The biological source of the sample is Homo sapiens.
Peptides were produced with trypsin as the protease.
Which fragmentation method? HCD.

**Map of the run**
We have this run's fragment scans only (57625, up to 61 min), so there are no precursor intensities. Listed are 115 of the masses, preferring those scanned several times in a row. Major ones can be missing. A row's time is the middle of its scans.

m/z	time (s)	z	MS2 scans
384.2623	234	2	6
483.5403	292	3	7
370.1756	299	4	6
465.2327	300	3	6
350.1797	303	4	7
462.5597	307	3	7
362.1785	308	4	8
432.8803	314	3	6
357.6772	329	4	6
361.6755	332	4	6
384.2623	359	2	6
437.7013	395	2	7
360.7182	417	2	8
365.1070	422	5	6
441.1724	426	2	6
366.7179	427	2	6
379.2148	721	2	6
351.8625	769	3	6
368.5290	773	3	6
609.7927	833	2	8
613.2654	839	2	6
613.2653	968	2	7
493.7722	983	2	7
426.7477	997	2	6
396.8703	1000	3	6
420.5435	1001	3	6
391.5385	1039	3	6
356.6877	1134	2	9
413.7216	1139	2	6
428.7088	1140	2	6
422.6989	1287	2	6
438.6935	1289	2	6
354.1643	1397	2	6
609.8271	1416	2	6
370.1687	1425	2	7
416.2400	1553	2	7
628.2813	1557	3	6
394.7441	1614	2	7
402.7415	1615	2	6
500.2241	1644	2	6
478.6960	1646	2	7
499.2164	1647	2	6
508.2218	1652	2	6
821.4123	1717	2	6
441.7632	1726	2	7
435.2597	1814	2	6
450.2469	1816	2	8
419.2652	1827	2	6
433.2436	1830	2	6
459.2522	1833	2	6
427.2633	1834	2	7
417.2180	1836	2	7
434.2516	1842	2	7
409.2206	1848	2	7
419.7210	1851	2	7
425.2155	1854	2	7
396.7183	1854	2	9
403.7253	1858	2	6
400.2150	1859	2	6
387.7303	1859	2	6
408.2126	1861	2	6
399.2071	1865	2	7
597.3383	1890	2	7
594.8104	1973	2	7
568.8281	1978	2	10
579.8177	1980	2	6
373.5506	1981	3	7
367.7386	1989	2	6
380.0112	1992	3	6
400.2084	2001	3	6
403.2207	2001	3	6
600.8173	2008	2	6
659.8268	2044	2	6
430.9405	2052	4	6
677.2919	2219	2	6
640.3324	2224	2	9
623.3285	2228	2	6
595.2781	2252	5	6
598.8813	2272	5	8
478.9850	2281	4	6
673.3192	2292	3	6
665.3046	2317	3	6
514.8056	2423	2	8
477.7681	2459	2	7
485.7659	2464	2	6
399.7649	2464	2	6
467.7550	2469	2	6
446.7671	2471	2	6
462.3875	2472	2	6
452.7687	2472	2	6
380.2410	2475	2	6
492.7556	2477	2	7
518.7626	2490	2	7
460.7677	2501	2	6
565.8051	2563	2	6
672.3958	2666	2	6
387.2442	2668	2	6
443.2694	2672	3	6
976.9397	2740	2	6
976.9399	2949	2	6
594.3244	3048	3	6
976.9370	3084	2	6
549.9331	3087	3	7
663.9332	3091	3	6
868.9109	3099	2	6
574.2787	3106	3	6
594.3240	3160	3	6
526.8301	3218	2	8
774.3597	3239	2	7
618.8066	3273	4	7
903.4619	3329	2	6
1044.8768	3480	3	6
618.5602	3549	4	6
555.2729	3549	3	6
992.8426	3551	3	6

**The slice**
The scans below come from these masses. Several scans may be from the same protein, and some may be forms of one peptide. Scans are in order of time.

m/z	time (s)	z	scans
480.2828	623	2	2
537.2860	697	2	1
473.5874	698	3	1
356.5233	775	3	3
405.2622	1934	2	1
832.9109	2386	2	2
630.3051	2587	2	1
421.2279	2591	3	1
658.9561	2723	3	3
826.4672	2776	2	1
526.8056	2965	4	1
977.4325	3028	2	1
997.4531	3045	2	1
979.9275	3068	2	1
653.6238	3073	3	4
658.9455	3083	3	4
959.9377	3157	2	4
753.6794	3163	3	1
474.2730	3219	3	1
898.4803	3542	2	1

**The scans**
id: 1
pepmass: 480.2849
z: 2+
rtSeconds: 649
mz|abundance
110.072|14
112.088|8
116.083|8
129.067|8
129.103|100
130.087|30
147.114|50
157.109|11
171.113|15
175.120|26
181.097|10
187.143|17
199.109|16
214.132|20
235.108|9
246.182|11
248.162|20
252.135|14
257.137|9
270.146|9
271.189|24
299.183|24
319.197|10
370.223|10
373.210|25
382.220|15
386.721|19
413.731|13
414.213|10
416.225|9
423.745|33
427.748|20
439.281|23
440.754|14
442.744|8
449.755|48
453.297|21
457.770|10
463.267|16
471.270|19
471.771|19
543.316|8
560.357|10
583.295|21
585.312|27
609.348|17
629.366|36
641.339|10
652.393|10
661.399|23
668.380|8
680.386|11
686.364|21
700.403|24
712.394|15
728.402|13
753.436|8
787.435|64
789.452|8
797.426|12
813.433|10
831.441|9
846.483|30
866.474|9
Rank 1: unidentified

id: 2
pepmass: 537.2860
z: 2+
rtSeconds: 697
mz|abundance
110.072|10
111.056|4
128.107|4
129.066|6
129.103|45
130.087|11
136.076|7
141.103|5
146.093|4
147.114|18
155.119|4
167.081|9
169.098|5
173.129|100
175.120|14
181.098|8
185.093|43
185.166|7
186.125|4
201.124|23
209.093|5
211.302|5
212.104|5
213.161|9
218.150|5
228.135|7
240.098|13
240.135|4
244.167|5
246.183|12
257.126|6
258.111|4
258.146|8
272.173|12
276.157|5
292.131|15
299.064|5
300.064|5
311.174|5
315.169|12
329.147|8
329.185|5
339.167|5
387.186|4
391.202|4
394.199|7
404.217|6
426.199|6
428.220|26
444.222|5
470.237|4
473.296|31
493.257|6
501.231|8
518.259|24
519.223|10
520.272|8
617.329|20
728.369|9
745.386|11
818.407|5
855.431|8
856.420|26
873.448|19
Rank 1: TVQQVNQEK
Confidence: 99%
Could also be: none in contention
Protein: DNA repair protein RAD50 (RAD50, Q92878)
Matched peaks:
173.13 → a(2)
129.10 → y(1)-H2O
856.42 → y(7)-NH3
428.22 → y(7)-H2O^2+
518.26 → y(4)
201.12 → b(2)
617.33 → y(5)
873.45 → y(7)
147.11 → y(1)
240.10 → int QE-H2O
745.39 → y(6)
130.09 → y(1)-NH3
258.15 → y(2)-H2O
855.43 → y(7)-H2O
501.23 → y(4)-NH3
228.14 → int VQ
257.13 → int QQ
404.22 → y(3)
276.16 → y(2)
329.19 → b(3)
311.17 → b(3)-H2O
387.19 → y(3)-NH3
470.24 → int QQVN
258.11 → int QE

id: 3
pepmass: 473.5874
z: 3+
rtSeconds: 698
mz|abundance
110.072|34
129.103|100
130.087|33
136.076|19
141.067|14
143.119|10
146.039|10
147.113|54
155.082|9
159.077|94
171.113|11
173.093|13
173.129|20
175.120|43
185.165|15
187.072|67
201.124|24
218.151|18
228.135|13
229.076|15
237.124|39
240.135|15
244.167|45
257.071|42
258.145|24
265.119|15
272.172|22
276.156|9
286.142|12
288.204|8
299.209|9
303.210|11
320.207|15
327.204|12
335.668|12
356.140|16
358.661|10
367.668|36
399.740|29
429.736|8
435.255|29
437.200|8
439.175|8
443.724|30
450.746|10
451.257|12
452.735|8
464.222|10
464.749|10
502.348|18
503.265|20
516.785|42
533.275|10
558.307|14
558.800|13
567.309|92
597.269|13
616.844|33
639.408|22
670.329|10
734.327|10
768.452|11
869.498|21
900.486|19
Rank 1: DAVTYTEHAKRK
Confidence: 99%
Could also be: none in contention
Protein: Histone H4 (H4C1, P62805)
Matched peaks:
129.10 → y(1)-H2O
159.08 → a(2)
567.31 → y(9)^2+
187.07 → b(2)
147.11 → y(1)
516.79 → y(8)^2+
237.12 → int TY-CO
110.07 → immonium H
616.84 → y(10)^2+
130.09 → y(1)-NH3
435.26 → y(7)^2+
201.12 → int VT
258.15 → a(3)
639.41 → y(5)
869.50 → y(7)
173.13 → int VT-CO
136.08 → immonium Y
502.35 → y(4)
320.21 → y(5)^2+
265.12 → int TY
558.31 → y(9)-H2O^2+
558.80 → y(9)-NH3^2+
286.14 → b(3)
171.11 → int AV
768.45 → y(6)
143.12 → int AV-CO

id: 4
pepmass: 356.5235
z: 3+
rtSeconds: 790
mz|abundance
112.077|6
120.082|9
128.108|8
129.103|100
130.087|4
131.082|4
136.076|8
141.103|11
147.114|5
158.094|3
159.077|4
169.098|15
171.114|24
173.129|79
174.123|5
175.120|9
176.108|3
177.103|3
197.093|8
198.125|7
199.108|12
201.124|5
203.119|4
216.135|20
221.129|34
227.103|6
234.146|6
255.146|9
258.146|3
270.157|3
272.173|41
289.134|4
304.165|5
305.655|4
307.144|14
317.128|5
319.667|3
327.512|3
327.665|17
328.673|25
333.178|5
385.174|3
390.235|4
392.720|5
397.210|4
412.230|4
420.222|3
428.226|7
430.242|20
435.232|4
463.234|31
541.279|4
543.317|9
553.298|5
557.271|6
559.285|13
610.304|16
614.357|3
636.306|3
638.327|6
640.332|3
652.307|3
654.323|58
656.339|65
Rank 1: TPRGPETGPR
Confidence: 90%
Could also be: none in contention
Protein: Isoform 7 of Septin-4 (SEPTIN4, O43236-7) (or a close relative)
Matched peaks:
656.34 → y(6)
272.17 → y(2)
328.67 → y(6)^2+
171.11 → a(2)
430.24 → y(4)
559.29 → y(5)
199.11 → b(2)
175.12 → y(1)
255.15 → b(5)^2+
638.33 → b(6)
412.23 → b(4)
435.23 → y(8)^2+
541.28 → y(5)-H2O
158.09 → y(1)-NH3
319.67 → b(6)^2+
385.17 → int GPET

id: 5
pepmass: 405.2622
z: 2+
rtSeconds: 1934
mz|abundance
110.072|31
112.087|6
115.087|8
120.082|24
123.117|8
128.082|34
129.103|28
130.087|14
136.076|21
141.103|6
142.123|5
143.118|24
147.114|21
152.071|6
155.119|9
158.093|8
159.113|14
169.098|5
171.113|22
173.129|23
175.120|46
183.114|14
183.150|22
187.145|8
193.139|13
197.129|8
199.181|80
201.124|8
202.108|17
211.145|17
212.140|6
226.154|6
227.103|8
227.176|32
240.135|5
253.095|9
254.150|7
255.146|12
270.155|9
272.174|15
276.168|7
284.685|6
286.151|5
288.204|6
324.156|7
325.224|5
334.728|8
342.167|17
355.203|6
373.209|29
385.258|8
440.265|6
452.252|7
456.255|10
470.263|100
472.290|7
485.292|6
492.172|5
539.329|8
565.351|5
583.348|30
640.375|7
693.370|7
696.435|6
Rank 1: IILPPEK
Confidence: 85%
Could also be: none in contention
Protein: Elongation factor Tu, mitochondrial (TUFM, P49411)
Matched peaks:
470.26 → y(4)
199.18 → a(2)
227.18 → b(2)
583.35 → y(5)
373.21 → y(3)
129.10 → y(1)-H2O
147.11 → y(1)
130.09 → y(1)-NH3
324.16 → int PPE
452.25 → y(4)-H2O
355.20 → y(3)-H2O
696.44 → y(6)

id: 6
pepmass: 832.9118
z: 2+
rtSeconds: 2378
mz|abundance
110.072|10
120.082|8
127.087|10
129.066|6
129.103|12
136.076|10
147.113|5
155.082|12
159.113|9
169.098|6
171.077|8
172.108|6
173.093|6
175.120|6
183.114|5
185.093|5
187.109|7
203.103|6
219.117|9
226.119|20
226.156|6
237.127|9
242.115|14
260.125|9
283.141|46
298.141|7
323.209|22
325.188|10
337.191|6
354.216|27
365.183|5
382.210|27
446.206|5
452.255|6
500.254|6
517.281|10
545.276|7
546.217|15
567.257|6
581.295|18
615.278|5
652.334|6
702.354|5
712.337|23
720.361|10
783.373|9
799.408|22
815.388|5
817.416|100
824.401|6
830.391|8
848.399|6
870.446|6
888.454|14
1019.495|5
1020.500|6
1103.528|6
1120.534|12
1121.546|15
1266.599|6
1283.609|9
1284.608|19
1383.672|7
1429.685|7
Rank 1: PQGPPPQGDNKSQSAR via the M+1 peak
Confidence: 20%
Could also be: KNW[+31.9898]VVTGADDMQIR 5%
More than one sequence is compatible with the scan.
Matched peaks for the leading candidate:
283.14 → b(3)
226.12 → b(2)
175.12 → y(1)
702.35 → b(7)

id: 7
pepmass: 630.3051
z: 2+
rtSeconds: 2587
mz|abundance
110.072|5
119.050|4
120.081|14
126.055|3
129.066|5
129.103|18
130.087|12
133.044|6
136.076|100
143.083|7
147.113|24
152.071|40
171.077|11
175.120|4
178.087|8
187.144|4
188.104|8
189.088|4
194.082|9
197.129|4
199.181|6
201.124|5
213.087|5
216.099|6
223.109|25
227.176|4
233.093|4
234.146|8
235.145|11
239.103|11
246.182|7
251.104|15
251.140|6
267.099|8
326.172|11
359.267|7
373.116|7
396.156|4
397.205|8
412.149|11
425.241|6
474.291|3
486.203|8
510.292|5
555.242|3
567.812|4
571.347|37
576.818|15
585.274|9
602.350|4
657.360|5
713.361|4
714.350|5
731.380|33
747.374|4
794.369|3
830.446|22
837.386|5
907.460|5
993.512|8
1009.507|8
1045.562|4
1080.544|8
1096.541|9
Rank 1: no reliable match

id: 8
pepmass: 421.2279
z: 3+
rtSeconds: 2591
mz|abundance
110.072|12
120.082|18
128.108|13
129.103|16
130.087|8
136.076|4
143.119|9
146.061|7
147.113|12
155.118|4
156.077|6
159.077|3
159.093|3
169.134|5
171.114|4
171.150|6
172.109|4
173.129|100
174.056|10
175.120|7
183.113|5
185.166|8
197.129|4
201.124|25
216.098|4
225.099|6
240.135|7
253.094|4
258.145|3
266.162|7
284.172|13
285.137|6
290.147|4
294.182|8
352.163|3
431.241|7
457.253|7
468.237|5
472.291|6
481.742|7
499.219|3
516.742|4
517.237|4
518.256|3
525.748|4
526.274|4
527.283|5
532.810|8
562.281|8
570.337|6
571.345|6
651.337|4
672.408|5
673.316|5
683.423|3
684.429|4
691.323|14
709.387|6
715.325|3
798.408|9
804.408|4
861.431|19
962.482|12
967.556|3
Rank 1: TVVTGIEMFHK
Confidence: 99%
Could also be: none in contention
Protein: Elongation factor Tu, mitochondrial (TUFM, P49411)
Matched peaks:
173.13 → a(2)
201.12 → b(2)
861.43 → y(7)
120.08 → immonium F
129.10 → y(1)-H2O
691.32 → y(5)
284.17 → y(2)
110.07 → immonium H
147.11 → y(1)
962.48 → y(8)
143.12 → int GI-CO
562.28 → y(4)
130.09 → y(1)-NH3
481.74 → y(8)^2+
240.14 → int VTG-H2O
431.24 → y(3)
266.16 → y(2)-H2O
285.14 → int FH
571.35 → b(6)
183.11 → b(2)-H2O
673.32 → y(5)-H2O
171.11 → int GI
804.41 → y(6)
159.08 → int TG
258.15 → int VTG

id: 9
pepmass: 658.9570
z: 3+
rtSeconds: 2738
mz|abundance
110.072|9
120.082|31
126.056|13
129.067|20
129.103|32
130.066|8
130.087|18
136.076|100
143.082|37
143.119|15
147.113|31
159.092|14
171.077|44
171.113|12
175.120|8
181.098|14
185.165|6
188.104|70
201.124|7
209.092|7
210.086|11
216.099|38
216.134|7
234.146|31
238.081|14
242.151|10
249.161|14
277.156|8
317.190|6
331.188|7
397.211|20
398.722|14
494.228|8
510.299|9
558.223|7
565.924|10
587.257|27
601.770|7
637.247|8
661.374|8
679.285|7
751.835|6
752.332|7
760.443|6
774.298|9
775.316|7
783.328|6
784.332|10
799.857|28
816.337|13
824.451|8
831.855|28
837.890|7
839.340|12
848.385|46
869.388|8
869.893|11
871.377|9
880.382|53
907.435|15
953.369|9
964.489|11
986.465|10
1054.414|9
Rank 1: NTPPTM[+15.9949]DTDGSYFLYSK with a sodium ion in place of a proton (+21.982 Da) (unlocalised)
Confidence: 90%
Could also be: none in contention
Matched peaks:
136.08 → immonium Y
188.10 → a(2)
880.38 → y(15)^2+
848.39 → y(15)-CH4SO^2+
216.10 → b(2)
129.10 → y(1)-H2O
147.11 → y(1)
234.15 → y(2)
120.08 → immonium F
799.86 → y(14)-CH4SO^2+
831.86 → y(14)^2+
587.26 → y(15)^3+
397.21 → y(3)
130.09 → y(1)-NH3
249.16 → int LY-CO
964.49 → y(8)
871.38 → y(15)-H2O^2+
510.30 → y(4)
494.23 → b(5)-NH3
277.16 → int LY
601.77 → y(10)^2+
558.22 → int PPTM[+15.9949]D
216.13 → y(2)-H2O
783.33 → y(13)^2+

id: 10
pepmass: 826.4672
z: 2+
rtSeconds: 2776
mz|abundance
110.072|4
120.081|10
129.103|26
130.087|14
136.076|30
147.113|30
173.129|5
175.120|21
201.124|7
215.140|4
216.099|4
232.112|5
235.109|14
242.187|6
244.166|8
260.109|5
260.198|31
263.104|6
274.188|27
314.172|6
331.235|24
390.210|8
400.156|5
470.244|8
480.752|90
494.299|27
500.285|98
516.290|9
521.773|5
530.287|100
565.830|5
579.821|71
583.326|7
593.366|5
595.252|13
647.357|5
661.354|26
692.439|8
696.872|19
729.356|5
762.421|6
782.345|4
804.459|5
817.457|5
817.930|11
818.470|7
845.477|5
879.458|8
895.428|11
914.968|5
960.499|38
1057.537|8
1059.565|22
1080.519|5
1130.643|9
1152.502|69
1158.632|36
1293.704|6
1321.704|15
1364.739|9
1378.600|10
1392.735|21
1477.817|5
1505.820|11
Rank 1: RK[+57.0215]TVTAMDVVYALK
Confidence: 60%
Could also be: RKTVTAM[+57.0215]DVVYALK 10%
The site of the modification is ambiguous.
Protein: Histone H4 (H4C1, P62805), if the peptide is right
Matched peaks for the leading candidate:
530.29 → b(9)^2+
480.75 → b(8)^2+
579.82 → b(10)^2+
960.50 → b(8)
1158.63 → b(10)
260.20 → y(2)
136.08 → immonium Y
147.11 → y(1)
494.30 → y(4)
661.35 → b(11)^2+
129.10 → y(1)-H2O
331.24 → y(3)
1059.57 → b(9)
1392.74 → b(12)
696.87 → b(12)^2+
1321.70 → b(11)
235.11 → int YA
130.09 → y(1)-NH3
1505.82 → b(13)
1130.64 → a(10)
1364.74 → a(12)
692.44 → y(6)
201.12 → int TV
314.17 → int DVV
1293.70 → a(11)
242.19 → y(2)-H2O
593.37 → y(5)
1477.82 → y(13)-H2O
845.48 → b(7)
521.77 → b(9)-NH3^2+
817.46 → precursor-H2O^2+
173.13 → int TV-CO

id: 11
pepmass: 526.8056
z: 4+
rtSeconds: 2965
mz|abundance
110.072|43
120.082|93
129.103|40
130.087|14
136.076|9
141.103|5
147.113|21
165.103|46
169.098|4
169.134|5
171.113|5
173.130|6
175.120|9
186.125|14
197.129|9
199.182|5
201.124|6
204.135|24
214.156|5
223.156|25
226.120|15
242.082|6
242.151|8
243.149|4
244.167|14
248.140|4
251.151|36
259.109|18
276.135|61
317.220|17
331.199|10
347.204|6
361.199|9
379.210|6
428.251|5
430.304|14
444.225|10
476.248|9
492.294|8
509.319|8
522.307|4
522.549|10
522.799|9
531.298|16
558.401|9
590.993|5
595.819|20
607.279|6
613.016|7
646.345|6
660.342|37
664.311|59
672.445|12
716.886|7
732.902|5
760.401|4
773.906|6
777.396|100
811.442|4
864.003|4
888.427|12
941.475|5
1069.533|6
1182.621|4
Rank 1: HLQLAIRNDEELNKLLGK
Confidence: 99%
Could also be: none in contention
Protein: Histone H2A type 2-A (H2AC18, Q6FI13) (or a close relative)
Matched peaks:
110.07 → immonium H
129.10 → y(1)-H2O
660.34 → b(11)^2+
251.15 → b(2)
223.16 → a(2)
204.14 → y(2)
147.11 → y(1)
595.82 → b(10)^2+
317.22 → y(3)
531.30 → b(9)^2+
430.30 → y(4)
130.09 → y(1)-NH3
186.13 → y(2)-H2O
672.45 → y(6)
522.55 → precursor-NH3^4+
558.40 → y(5)
361.20 → b(3)-H2O
522.80 → precursor-NH3^4+ isotope
492.29 → b(4)
716.89 → b(12)^2+
379.21 → b(3)
773.91 → b(13)^2+
522.31 → y(9)^2+

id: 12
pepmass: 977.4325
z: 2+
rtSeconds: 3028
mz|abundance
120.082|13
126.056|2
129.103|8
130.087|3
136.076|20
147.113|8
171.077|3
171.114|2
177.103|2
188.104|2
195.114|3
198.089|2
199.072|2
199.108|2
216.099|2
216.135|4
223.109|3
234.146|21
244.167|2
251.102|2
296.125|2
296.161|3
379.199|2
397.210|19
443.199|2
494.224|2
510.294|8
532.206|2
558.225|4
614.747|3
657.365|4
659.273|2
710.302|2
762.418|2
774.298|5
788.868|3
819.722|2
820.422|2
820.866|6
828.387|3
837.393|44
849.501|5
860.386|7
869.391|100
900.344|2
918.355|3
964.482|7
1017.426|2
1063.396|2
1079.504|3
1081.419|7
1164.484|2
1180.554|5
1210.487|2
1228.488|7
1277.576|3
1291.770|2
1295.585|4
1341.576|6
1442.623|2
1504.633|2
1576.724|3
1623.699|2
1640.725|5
Compared with scan 9, this peptide measures about 21.00 Da lighter. Recurring here: that scan's y(1), y(2), y(3), y(4) and y(8).
Rank 1: N[+0.9840]TPPTM[+15.9949]DTDGSYFLYSK
Confidence: 95%
Could also be: none in contention
Matched peaks:
869.39 → y(15)^2+
837.39 → y(15)-CH4SO^2+
234.15 → y(2)
136.08 → immonium Y
397.21 → y(3)
120.08 → immonium F
147.11 → y(1)
510.29 → y(4)
129.10 → y(1)-H2O
860.39 → y(15)-H2O^2+
964.48 → y(8)
820.87 → y(14)^2+
1180.55 → y(10)
1640.73 → y(14)
774.30 → b(7)
657.37 → y(5)
1295.59 → y(11)
558.23 → int PPTM[+15.9949]D
216.14 → y(2)-H2O
1576.72 → y(14)-CH4SO
130.09 → y(1)-NH3
195.11 → int PP
223.11 → int SY-CO
1277.58 → y(11)-H2O
788.87 → y(14)-CH4SO^2+
296.16 → int TPP
1079.50 → y(9)
251.10 → int SY
443.20 → int PPTM[+15.9949]
659.27 → b(6)
710.30 → b(7)-CH4SO
820.42 → y(6)
296.13 → b(3)-H2O
1623.70 → y(14)-NH3
171.11 → int TP-CO
379.20 → y(3)-H2O
494.22 → b(5)-H2O
1442.62 → y(12)
199.11 → int TP
199.07 → b(2)-H2O

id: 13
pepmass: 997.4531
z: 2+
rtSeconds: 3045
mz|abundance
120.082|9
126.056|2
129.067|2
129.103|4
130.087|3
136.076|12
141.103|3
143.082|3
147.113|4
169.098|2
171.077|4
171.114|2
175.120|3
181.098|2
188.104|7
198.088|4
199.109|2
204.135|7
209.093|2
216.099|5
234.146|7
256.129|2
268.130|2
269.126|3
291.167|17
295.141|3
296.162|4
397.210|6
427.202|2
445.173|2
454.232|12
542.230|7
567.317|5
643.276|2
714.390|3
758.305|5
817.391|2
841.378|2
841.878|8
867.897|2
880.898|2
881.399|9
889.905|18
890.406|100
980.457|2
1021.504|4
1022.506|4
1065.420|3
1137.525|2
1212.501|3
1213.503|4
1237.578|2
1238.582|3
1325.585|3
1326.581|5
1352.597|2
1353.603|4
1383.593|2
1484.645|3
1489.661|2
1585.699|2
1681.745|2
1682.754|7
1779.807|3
Rank 1: no confident match

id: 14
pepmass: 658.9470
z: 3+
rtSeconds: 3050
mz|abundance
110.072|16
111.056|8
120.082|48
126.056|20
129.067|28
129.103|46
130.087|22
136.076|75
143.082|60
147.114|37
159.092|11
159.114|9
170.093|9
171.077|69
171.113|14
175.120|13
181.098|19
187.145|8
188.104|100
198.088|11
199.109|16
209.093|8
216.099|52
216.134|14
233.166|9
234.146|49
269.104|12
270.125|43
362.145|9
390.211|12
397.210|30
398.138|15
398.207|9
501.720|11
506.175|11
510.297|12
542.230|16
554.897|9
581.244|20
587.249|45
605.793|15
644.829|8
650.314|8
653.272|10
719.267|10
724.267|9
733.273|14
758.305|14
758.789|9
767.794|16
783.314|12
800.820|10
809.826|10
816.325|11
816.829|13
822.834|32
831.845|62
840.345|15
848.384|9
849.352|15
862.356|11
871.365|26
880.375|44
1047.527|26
Rank 1: NTPPTMDTDGSYFLYSK with a calcium ion in place of two protons (+37.947 Da) (unlocalised)
Confidence: 40%
Could also be: none in contention
Matched peaks:
188.10 → a(2)
136.08 → immonium Y
831.85 → y(14)^2+
216.10 → b(2)
234.15 → y(2)
120.08 → immonium F
129.10 → y(1)-H2O
587.25 → y(15)^3+
880.38 → y(15)^2+
147.11 → y(1)
822.83 → y(14)-H2O^2+
397.21 → y(3)
871.37 → y(15)-H2O^2+
130.09 → y(1)-NH3
542.23 → int PPTMD
199.11 → y(3)^2+
216.13 → y(2)-H2O
510.30 → y(4)
783.31 → y(13)^2+
198.09 → b(2)-H2O
653.27 → precursor-NH3^3+
554.90 → y(14)^3+

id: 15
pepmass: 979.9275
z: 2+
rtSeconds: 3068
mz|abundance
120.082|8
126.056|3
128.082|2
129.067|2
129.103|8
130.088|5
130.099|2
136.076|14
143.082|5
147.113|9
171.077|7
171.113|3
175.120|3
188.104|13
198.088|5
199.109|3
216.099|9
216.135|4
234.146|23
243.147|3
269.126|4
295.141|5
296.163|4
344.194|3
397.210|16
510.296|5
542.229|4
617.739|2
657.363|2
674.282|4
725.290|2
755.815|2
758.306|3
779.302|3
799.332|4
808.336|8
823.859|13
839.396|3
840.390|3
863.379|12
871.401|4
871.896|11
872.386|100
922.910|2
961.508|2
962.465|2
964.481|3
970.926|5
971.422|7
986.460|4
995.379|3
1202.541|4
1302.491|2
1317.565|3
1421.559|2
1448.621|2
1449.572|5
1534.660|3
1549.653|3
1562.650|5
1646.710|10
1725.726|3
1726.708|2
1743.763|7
Relative to scan 9, this peptide measures about 16.01 Da lighter. The peaks in common include scan 9's b(2), y(1), y(2), y(3), y(4) and y(8). Shifted by that mass, divided by the ion's charge: that scan's y(14)^2+ to 823.86, y(15)^2+ to 872.39.
Rank 1: NTPPTMDTDGSYFLYSK with a sodium ion in place of a proton (+21.982 Da); the site is not settled
Confidence: 90%
Could also be: none in contention
Matched peaks:
872.39 → y(15)^2+
234.15 → y(2)
397.21 → y(3)
136.08 → immonium Y
823.86 → y(14)^2+
188.10 → a(2)
863.38 → y(15)-H2O^2+
1646.71 → y(14)
216.10 → b(2)
147.11 → y(1)
129.10 → y(1)-H2O
120.08 → immonium F
1743.76 → y(15)
971.42 → precursor-NH3^2+
198.09 → b(2)-H2O
970.93 → precursor-H2O^2+
295.14 → b(3)-H2O
1449.57 → b(13)
510.30 → y(4)
1562.65 → b(14)
130.09 → y(1)-NH3
216.14 → y(2)-H2O
1202.54 → y(10)
542.23 → int PPTMD
296.16 → int TPP
1725.73 → b(15)
995.38 → b(9)
1549.65 → y(13)
1317.57 → y(11)
1534.66 → a(14)
171.11 → int TP-CO
964.48 → y(8)
199.11 → int TP
1302.49 → b(12)
1448.62 → y(12)
657.36 → y(5)
922.91 → y(16)^2+

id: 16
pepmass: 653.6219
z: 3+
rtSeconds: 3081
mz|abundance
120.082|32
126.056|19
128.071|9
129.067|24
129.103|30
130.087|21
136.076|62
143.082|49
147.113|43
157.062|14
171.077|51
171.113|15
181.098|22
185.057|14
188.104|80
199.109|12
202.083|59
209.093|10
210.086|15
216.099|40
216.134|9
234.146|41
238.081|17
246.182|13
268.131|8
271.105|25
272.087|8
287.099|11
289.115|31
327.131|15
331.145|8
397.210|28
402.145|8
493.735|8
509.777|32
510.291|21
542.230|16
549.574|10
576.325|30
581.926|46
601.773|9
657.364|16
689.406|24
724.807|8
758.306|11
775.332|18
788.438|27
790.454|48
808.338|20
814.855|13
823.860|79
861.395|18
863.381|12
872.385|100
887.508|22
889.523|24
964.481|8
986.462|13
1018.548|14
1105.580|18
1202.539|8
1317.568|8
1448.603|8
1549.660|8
Same neutral mass as scan 15, in a different charge state and at about the same time. Shared peaks include scan 15's y(5), y(8), y(10), y(11), y(12), y(13), y(14)^2+ and y(15)^2+.
Rank 1: NTPPTMDTDGSYFLYSK + a sodium ion in place of a proton (+21.982 Da) (site open)
Confidence: 90%
Could also be: none in contention
Matched peaks:
872.39 → y(15)^2+
188.10 → a(2)
823.86 → y(14)^2+
136.08 → immonium Y
581.93 → y(15)^3+
147.11 → y(1)
234.15 → y(2)
216.10 → b(2)
120.08 → immonium F
129.10 → y(1)-H2O
397.21 → y(3)
510.29 → y(4)
130.09 → y(1)-NH3
775.33 → y(13)^2+
542.23 → int PPTMD
657.36 → y(5)
814.86 → y(14)-H2O^2+
863.38 → y(15)-H2O^2+
199.11 → y(3)^2+
549.57 → y(14)^3+
601.77 → y(10)^2+
216.13 → y(2)-H2O
1202.54 → y(10)
1549.66 → y(13)
1448.60 → y(12)
724.81 → y(12)^2+
964.48 → y(8)
1317.57 → y(11)

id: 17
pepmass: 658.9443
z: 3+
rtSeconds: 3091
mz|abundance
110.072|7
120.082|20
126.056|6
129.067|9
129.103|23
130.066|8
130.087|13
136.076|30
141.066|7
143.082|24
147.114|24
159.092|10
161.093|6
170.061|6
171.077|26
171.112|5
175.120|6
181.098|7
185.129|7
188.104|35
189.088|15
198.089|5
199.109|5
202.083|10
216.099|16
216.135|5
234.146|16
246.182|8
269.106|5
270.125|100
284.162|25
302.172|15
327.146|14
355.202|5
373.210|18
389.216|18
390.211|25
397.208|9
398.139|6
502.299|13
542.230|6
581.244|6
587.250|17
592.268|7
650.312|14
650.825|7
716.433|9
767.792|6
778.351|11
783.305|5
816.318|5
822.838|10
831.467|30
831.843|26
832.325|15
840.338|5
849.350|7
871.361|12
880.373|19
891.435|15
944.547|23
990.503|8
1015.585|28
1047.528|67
Rank 1: NTPPTMDTDGSYFLYSK with a calcium ion in place of two protons (+37.947 Da); the site is not settled
Confidence: 40%
Could also be: none in contention
Matched peaks:
188.10 → a(2)
136.08 → immonium Y
831.84 → y(14)^2+
147.11 → y(1)
129.10 → y(1)-H2O
120.08 → immonium F
880.37 → y(15)^2+
587.25 → y(15)^3+
216.10 → b(2)
234.15 → y(2)
130.09 → y(1)-NH3
871.36 → y(15)-H2O^2+
822.84 → y(14)-H2O^2+
397.21 → y(3)
542.23 → int PPTMD
198.09 → b(2)-H2O
199.11 → y(3)^2+
216.14 → y(2)-H2O

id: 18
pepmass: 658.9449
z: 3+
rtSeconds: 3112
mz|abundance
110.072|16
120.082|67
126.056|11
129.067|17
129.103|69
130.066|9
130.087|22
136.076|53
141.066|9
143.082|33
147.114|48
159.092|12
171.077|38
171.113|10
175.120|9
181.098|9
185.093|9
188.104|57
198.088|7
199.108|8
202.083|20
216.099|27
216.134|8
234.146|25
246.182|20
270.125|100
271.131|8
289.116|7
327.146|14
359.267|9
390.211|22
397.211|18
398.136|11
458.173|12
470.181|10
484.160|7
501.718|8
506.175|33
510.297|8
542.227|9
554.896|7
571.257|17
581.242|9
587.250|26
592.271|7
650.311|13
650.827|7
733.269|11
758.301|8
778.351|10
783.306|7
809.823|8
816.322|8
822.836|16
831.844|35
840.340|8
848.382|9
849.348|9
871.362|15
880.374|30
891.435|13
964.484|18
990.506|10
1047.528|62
Compared with scan 16, the neutral mass is about 15.97 Da heavier. Recurring here: scan 16's b(2), y(1), y(2), y(3), y(3)^2+, y(4) and y(8). Moved by the same mass, divided by the ion's charge: scan 16's y(14)^2+ to 831.84, y(14)^3+ to 554.90, y(15)^2+ to 880.37, y(15)^3+ to 587.25.
Rank 1: NTPPTMDTDGSYFLYSK with a calcium ion in place of two protons (+37.947 Da); the site is not settled
Confidence: 90%
Could also be: none in contention
Matched peaks:
129.10 → y(1)-H2O
120.08 → immonium F
188.10 → a(2)
136.08 → immonium Y
147.11 → y(1)
831.84 → y(14)^2+
880.37 → y(15)^2+
216.10 → b(2)
587.25 → y(15)^3+
234.15 → y(2)
130.09 → y(1)-NH3
397.21 → y(3)
964.48 → y(8)
822.84 → y(14)-H2O^2+
871.36 → y(15)-H2O^2+
510.30 → y(4)
199.11 → y(3)^2+
216.13 → y(2)-H2O
198.09 → b(2)-H2O
554.90 → y(14)^3+

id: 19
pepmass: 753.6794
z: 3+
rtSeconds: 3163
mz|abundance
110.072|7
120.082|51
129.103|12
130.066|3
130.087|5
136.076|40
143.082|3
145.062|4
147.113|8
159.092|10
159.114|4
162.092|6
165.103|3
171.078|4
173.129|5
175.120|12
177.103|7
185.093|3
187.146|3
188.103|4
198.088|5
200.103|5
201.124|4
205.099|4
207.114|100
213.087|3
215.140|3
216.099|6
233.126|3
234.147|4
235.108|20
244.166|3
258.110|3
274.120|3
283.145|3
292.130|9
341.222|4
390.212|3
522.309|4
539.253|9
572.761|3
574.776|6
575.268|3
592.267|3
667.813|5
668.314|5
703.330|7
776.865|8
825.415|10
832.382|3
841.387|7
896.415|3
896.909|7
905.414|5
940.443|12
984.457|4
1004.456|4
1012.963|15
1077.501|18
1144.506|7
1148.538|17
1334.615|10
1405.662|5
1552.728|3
Rank 1: SFGSAQEFAWAHDSSEYAIR
Confidence: 99%
Could also be: none in contention
Protein: Coatomer subunit beta' (COPB2, P35606)
Matched peaks:
207.11 → a(2)
120.08 → immonium F
136.08 → immonium Y
235.11 → b(2)
1077.50 → y(9)
1148.54 → y(10)
1012.96 → y(18)^2+
940.44 → y(8)
175.12 → y(1)
825.42 → y(7)
1334.62 → y(11)
159.09 → immonium W
292.13 → b(3)
539.25 → y(9)^2+
776.87 → y(13)^2+
841.39 → y(14)^2+
110.07 → immonium H
703.33 → y(12)^2+
896.91 → y(15)-NH3^2+
177.10 → int FG-CO
216.10 → int GSA
574.78 → y(10)^2+
1405.66 → y(12)
668.31 → y(11)^2+ isotope
200.10 → int AQ
667.81 → y(11)^2+
198.09 → int GSA-H2O
905.41 → y(15)^2+
1004.46 → y(18)-NH3^2+
522.31 → y(4)
145.06 → int GS
205.10 → int FG
984.46 → y(17)^2+
1552.73 → y(13)
258.11 → int QE
274.12 → b(3)-H2O
896.42 → y(15)-H2O^2+
832.38 → y(14)-H2O^2+

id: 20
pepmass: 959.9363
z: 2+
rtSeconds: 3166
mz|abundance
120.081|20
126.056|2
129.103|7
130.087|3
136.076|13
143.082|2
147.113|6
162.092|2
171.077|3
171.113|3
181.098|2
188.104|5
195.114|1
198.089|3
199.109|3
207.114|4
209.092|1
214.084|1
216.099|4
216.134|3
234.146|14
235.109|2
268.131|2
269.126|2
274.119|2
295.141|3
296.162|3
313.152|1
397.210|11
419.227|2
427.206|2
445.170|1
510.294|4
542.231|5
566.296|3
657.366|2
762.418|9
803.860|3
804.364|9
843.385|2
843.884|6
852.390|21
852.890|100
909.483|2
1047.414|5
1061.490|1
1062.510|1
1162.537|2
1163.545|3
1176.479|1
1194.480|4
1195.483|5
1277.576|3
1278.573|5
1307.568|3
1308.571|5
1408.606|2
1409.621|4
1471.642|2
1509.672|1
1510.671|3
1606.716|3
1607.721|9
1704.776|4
Rank 1: NTPPTMDTDGS[-18.0106]YFLYSK
Confidence: 40%
Could also be: NTPPTMDTD[-18.0106]GSYFLYSK 40%; NTPPTMDT[-18.0106]DGSYFLYSK 5%
The site of the modification is ambiguous.
Matched peaks for the leading candidate:
852.39 → y(15)^2+
120.08 → immonium F
234.15 → y(2)
136.08 → immonium Y
397.21 → y(3)
129.10 → y(1)-H2O
843.88 → y(15)-NH3^2+
147.11 → y(1)
188.10 → a(2)
542.23 → int PPTMD
510.29 → y(4)
216.10 → b(2)
1409.62 → y(12) isotope
1163.55 → y(10) isotope
296.16 → int TPP
1277.58 → y(11)
1606.72 → y(14)
198.09 → b(2)-H2O
803.86 → y(14)^2+
295.14 → b(3)-H2O
130.09 → y(1)-NH3
216.13 → y(2)-H2O
1162.54 → y(10)
657.37 → y(5)
1408.61 → y(12)
427.21 → int PPTM
843.39 → y(15)-H2O^2+
1509.67 → y(13)
313.15 → b(3)
1061.49 → y(9)

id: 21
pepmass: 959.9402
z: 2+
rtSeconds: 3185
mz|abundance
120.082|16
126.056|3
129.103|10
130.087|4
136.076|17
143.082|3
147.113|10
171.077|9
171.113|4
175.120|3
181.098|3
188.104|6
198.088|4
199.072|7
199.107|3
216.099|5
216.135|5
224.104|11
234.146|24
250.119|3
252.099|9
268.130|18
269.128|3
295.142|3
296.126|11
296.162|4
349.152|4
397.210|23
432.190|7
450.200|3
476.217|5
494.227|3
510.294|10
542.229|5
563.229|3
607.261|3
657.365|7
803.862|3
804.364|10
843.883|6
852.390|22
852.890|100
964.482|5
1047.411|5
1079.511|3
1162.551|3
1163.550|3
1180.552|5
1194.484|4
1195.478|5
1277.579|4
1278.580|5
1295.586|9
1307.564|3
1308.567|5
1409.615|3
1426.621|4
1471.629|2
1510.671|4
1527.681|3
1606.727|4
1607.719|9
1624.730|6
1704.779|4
Rank 1: not identified

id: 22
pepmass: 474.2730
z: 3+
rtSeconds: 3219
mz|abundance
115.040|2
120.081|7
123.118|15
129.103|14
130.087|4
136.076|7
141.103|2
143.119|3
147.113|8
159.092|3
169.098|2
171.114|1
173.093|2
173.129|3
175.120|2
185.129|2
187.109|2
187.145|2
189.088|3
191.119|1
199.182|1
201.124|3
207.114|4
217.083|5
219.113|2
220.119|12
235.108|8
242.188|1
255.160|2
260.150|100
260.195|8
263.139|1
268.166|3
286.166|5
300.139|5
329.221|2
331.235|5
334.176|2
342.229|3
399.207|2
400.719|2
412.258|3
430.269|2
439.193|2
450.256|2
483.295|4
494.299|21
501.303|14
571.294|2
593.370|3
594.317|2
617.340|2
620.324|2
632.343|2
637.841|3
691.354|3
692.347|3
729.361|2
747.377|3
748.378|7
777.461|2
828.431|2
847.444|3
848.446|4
Rank 1: KTVTAMD[-18.0106]VVYALK
Confidence: 80%
Could also be: none in contention
Protein: Histone H4 (H4C1, P62805), if the peptide is right
Matched peaks:
494.30 → y(4)
129.10 → y(1)-H2O
501.30 → b(5)
147.11 → y(1)
260.20 → y(2)
136.08 → immonium Y
331.24 → y(3)
483.30 → b(5)-H2O
130.09 → y(1)-NH3
593.37 → y(5)
412.26 → b(4)-H2O
637.84 → b(12)^2+
334.18 → int VYA
828.43 → b(8)
632.34 → b(6)
729.36 → b(7)
430.27 → b(4)
329.22 → b(3)
242.19 → y(2)-H2O

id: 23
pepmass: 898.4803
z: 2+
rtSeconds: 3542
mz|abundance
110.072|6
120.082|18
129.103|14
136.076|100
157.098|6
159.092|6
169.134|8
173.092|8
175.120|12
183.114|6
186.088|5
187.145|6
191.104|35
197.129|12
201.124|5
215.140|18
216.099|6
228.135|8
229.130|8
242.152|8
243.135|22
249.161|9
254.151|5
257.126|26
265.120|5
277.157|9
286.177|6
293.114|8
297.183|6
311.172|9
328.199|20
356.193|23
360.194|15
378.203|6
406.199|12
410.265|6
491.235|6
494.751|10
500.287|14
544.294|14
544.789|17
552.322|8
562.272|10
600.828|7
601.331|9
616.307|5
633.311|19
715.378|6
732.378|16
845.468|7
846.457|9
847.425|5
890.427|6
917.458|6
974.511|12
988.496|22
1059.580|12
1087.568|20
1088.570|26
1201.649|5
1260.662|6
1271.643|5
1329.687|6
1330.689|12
Rank 1: VGAGAPVYMAAVLEYLTA
Confidence: 90%
Could also be: none in contention
Protein: Histone H2A type 2-A (H2AC18, Q6FI13) (or a close relative)
Matched peaks:
136.08 → immonium Y
191.10 → y(2)
257.13 → int GAGA
1088.57 → b(12) isotope
356.19 → b(5)
988.50 → b(11)
1087.57 → b(12)
328.20 → a(5)
633.31 → int PVYMAA
360.19 → int PVY
129.10 → a(2)
406.20 → int LEY
562.27 → int PVYMA
228.14 → b(3)
552.32 → b(7)
242.15 → int AAV
173.09 → y(2)-H2O
917.46 → b(10)
491.24 → int PVYM
1329.69 → b(14)
157.10 → b(2)
378.20 → int YLT
715.38 → b(8)
286.18 → y(3)-H2O
186.09 → int GAG

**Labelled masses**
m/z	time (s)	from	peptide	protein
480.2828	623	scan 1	unlabelled	-
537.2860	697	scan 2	TVQQVNQEK	RAD50
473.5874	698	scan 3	DAVTYTEHAKRK	H4C1
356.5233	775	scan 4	TPRGPETGPR	SEPTIN4 (or a close relative)
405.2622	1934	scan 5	IILPPEK	TUFM
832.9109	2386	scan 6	PQGPPPQGDNKSQSAR via the M+1 peak (only a guess)	-
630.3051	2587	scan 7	unlabelled	-
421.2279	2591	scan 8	TVVTGIEMFHK	TUFM
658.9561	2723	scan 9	NTPPTM[+15.9949]DTDGSYFLYSK, carrying a sodium ion in place of a proton (+21.982 Da) at an undetermined site	-
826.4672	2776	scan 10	RK[+57.0215]TVTAMDVVYALK (uncertain)	H4C1, if the peptide is right
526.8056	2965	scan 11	HLQLAIRNDEELNKLLGK	H2AC18 (or a close relative)
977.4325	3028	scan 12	N[+0.9840]TPPTM[+15.9949]DTDGSYFLYSK	-
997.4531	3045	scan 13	unlabelled	-
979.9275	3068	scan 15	NTPPTMDTDGSYFLYSK with a sodium ion in place of a proton (+21.982 Da) (unlocalised)	-
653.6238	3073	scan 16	NTPPTMDTDGSYFLYSK and a sodium ion in place of a proton (+21.982 Da), position not fixed by the fragments	-
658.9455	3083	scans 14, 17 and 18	NTPPTMDTDGSYFLYSK with a calcium ion in place of two protons (+37.947 Da); the site is not settled	-
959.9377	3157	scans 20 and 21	NTPPTMDTDGS[-18.0106]YFLYSK (site uncertain)	-
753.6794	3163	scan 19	SFGSAQEFAWAHDSSEYAIR	COPB2
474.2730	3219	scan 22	KTVTAMD[-18.0106]VVYALK (uncertain)	H4C1, if the peptide is right
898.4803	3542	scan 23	VGAGAPVYMAAVLEYLTA	H2AC18 (or a close relative)

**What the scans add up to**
- Scans 5 and 8: 2 peptides of Elongation factor Tu, mitochondrial (TUFM, P49411). These scans cover residues 304-314 and 392-398 of its 455 residues.
- Scans 11 and 23: 2 peptides of Histone H2A type 2-A (H2AC18, Q6FI13). These scans cover residues 44-61 and 83-100 of its 130 residues. Each could also come from a close relative.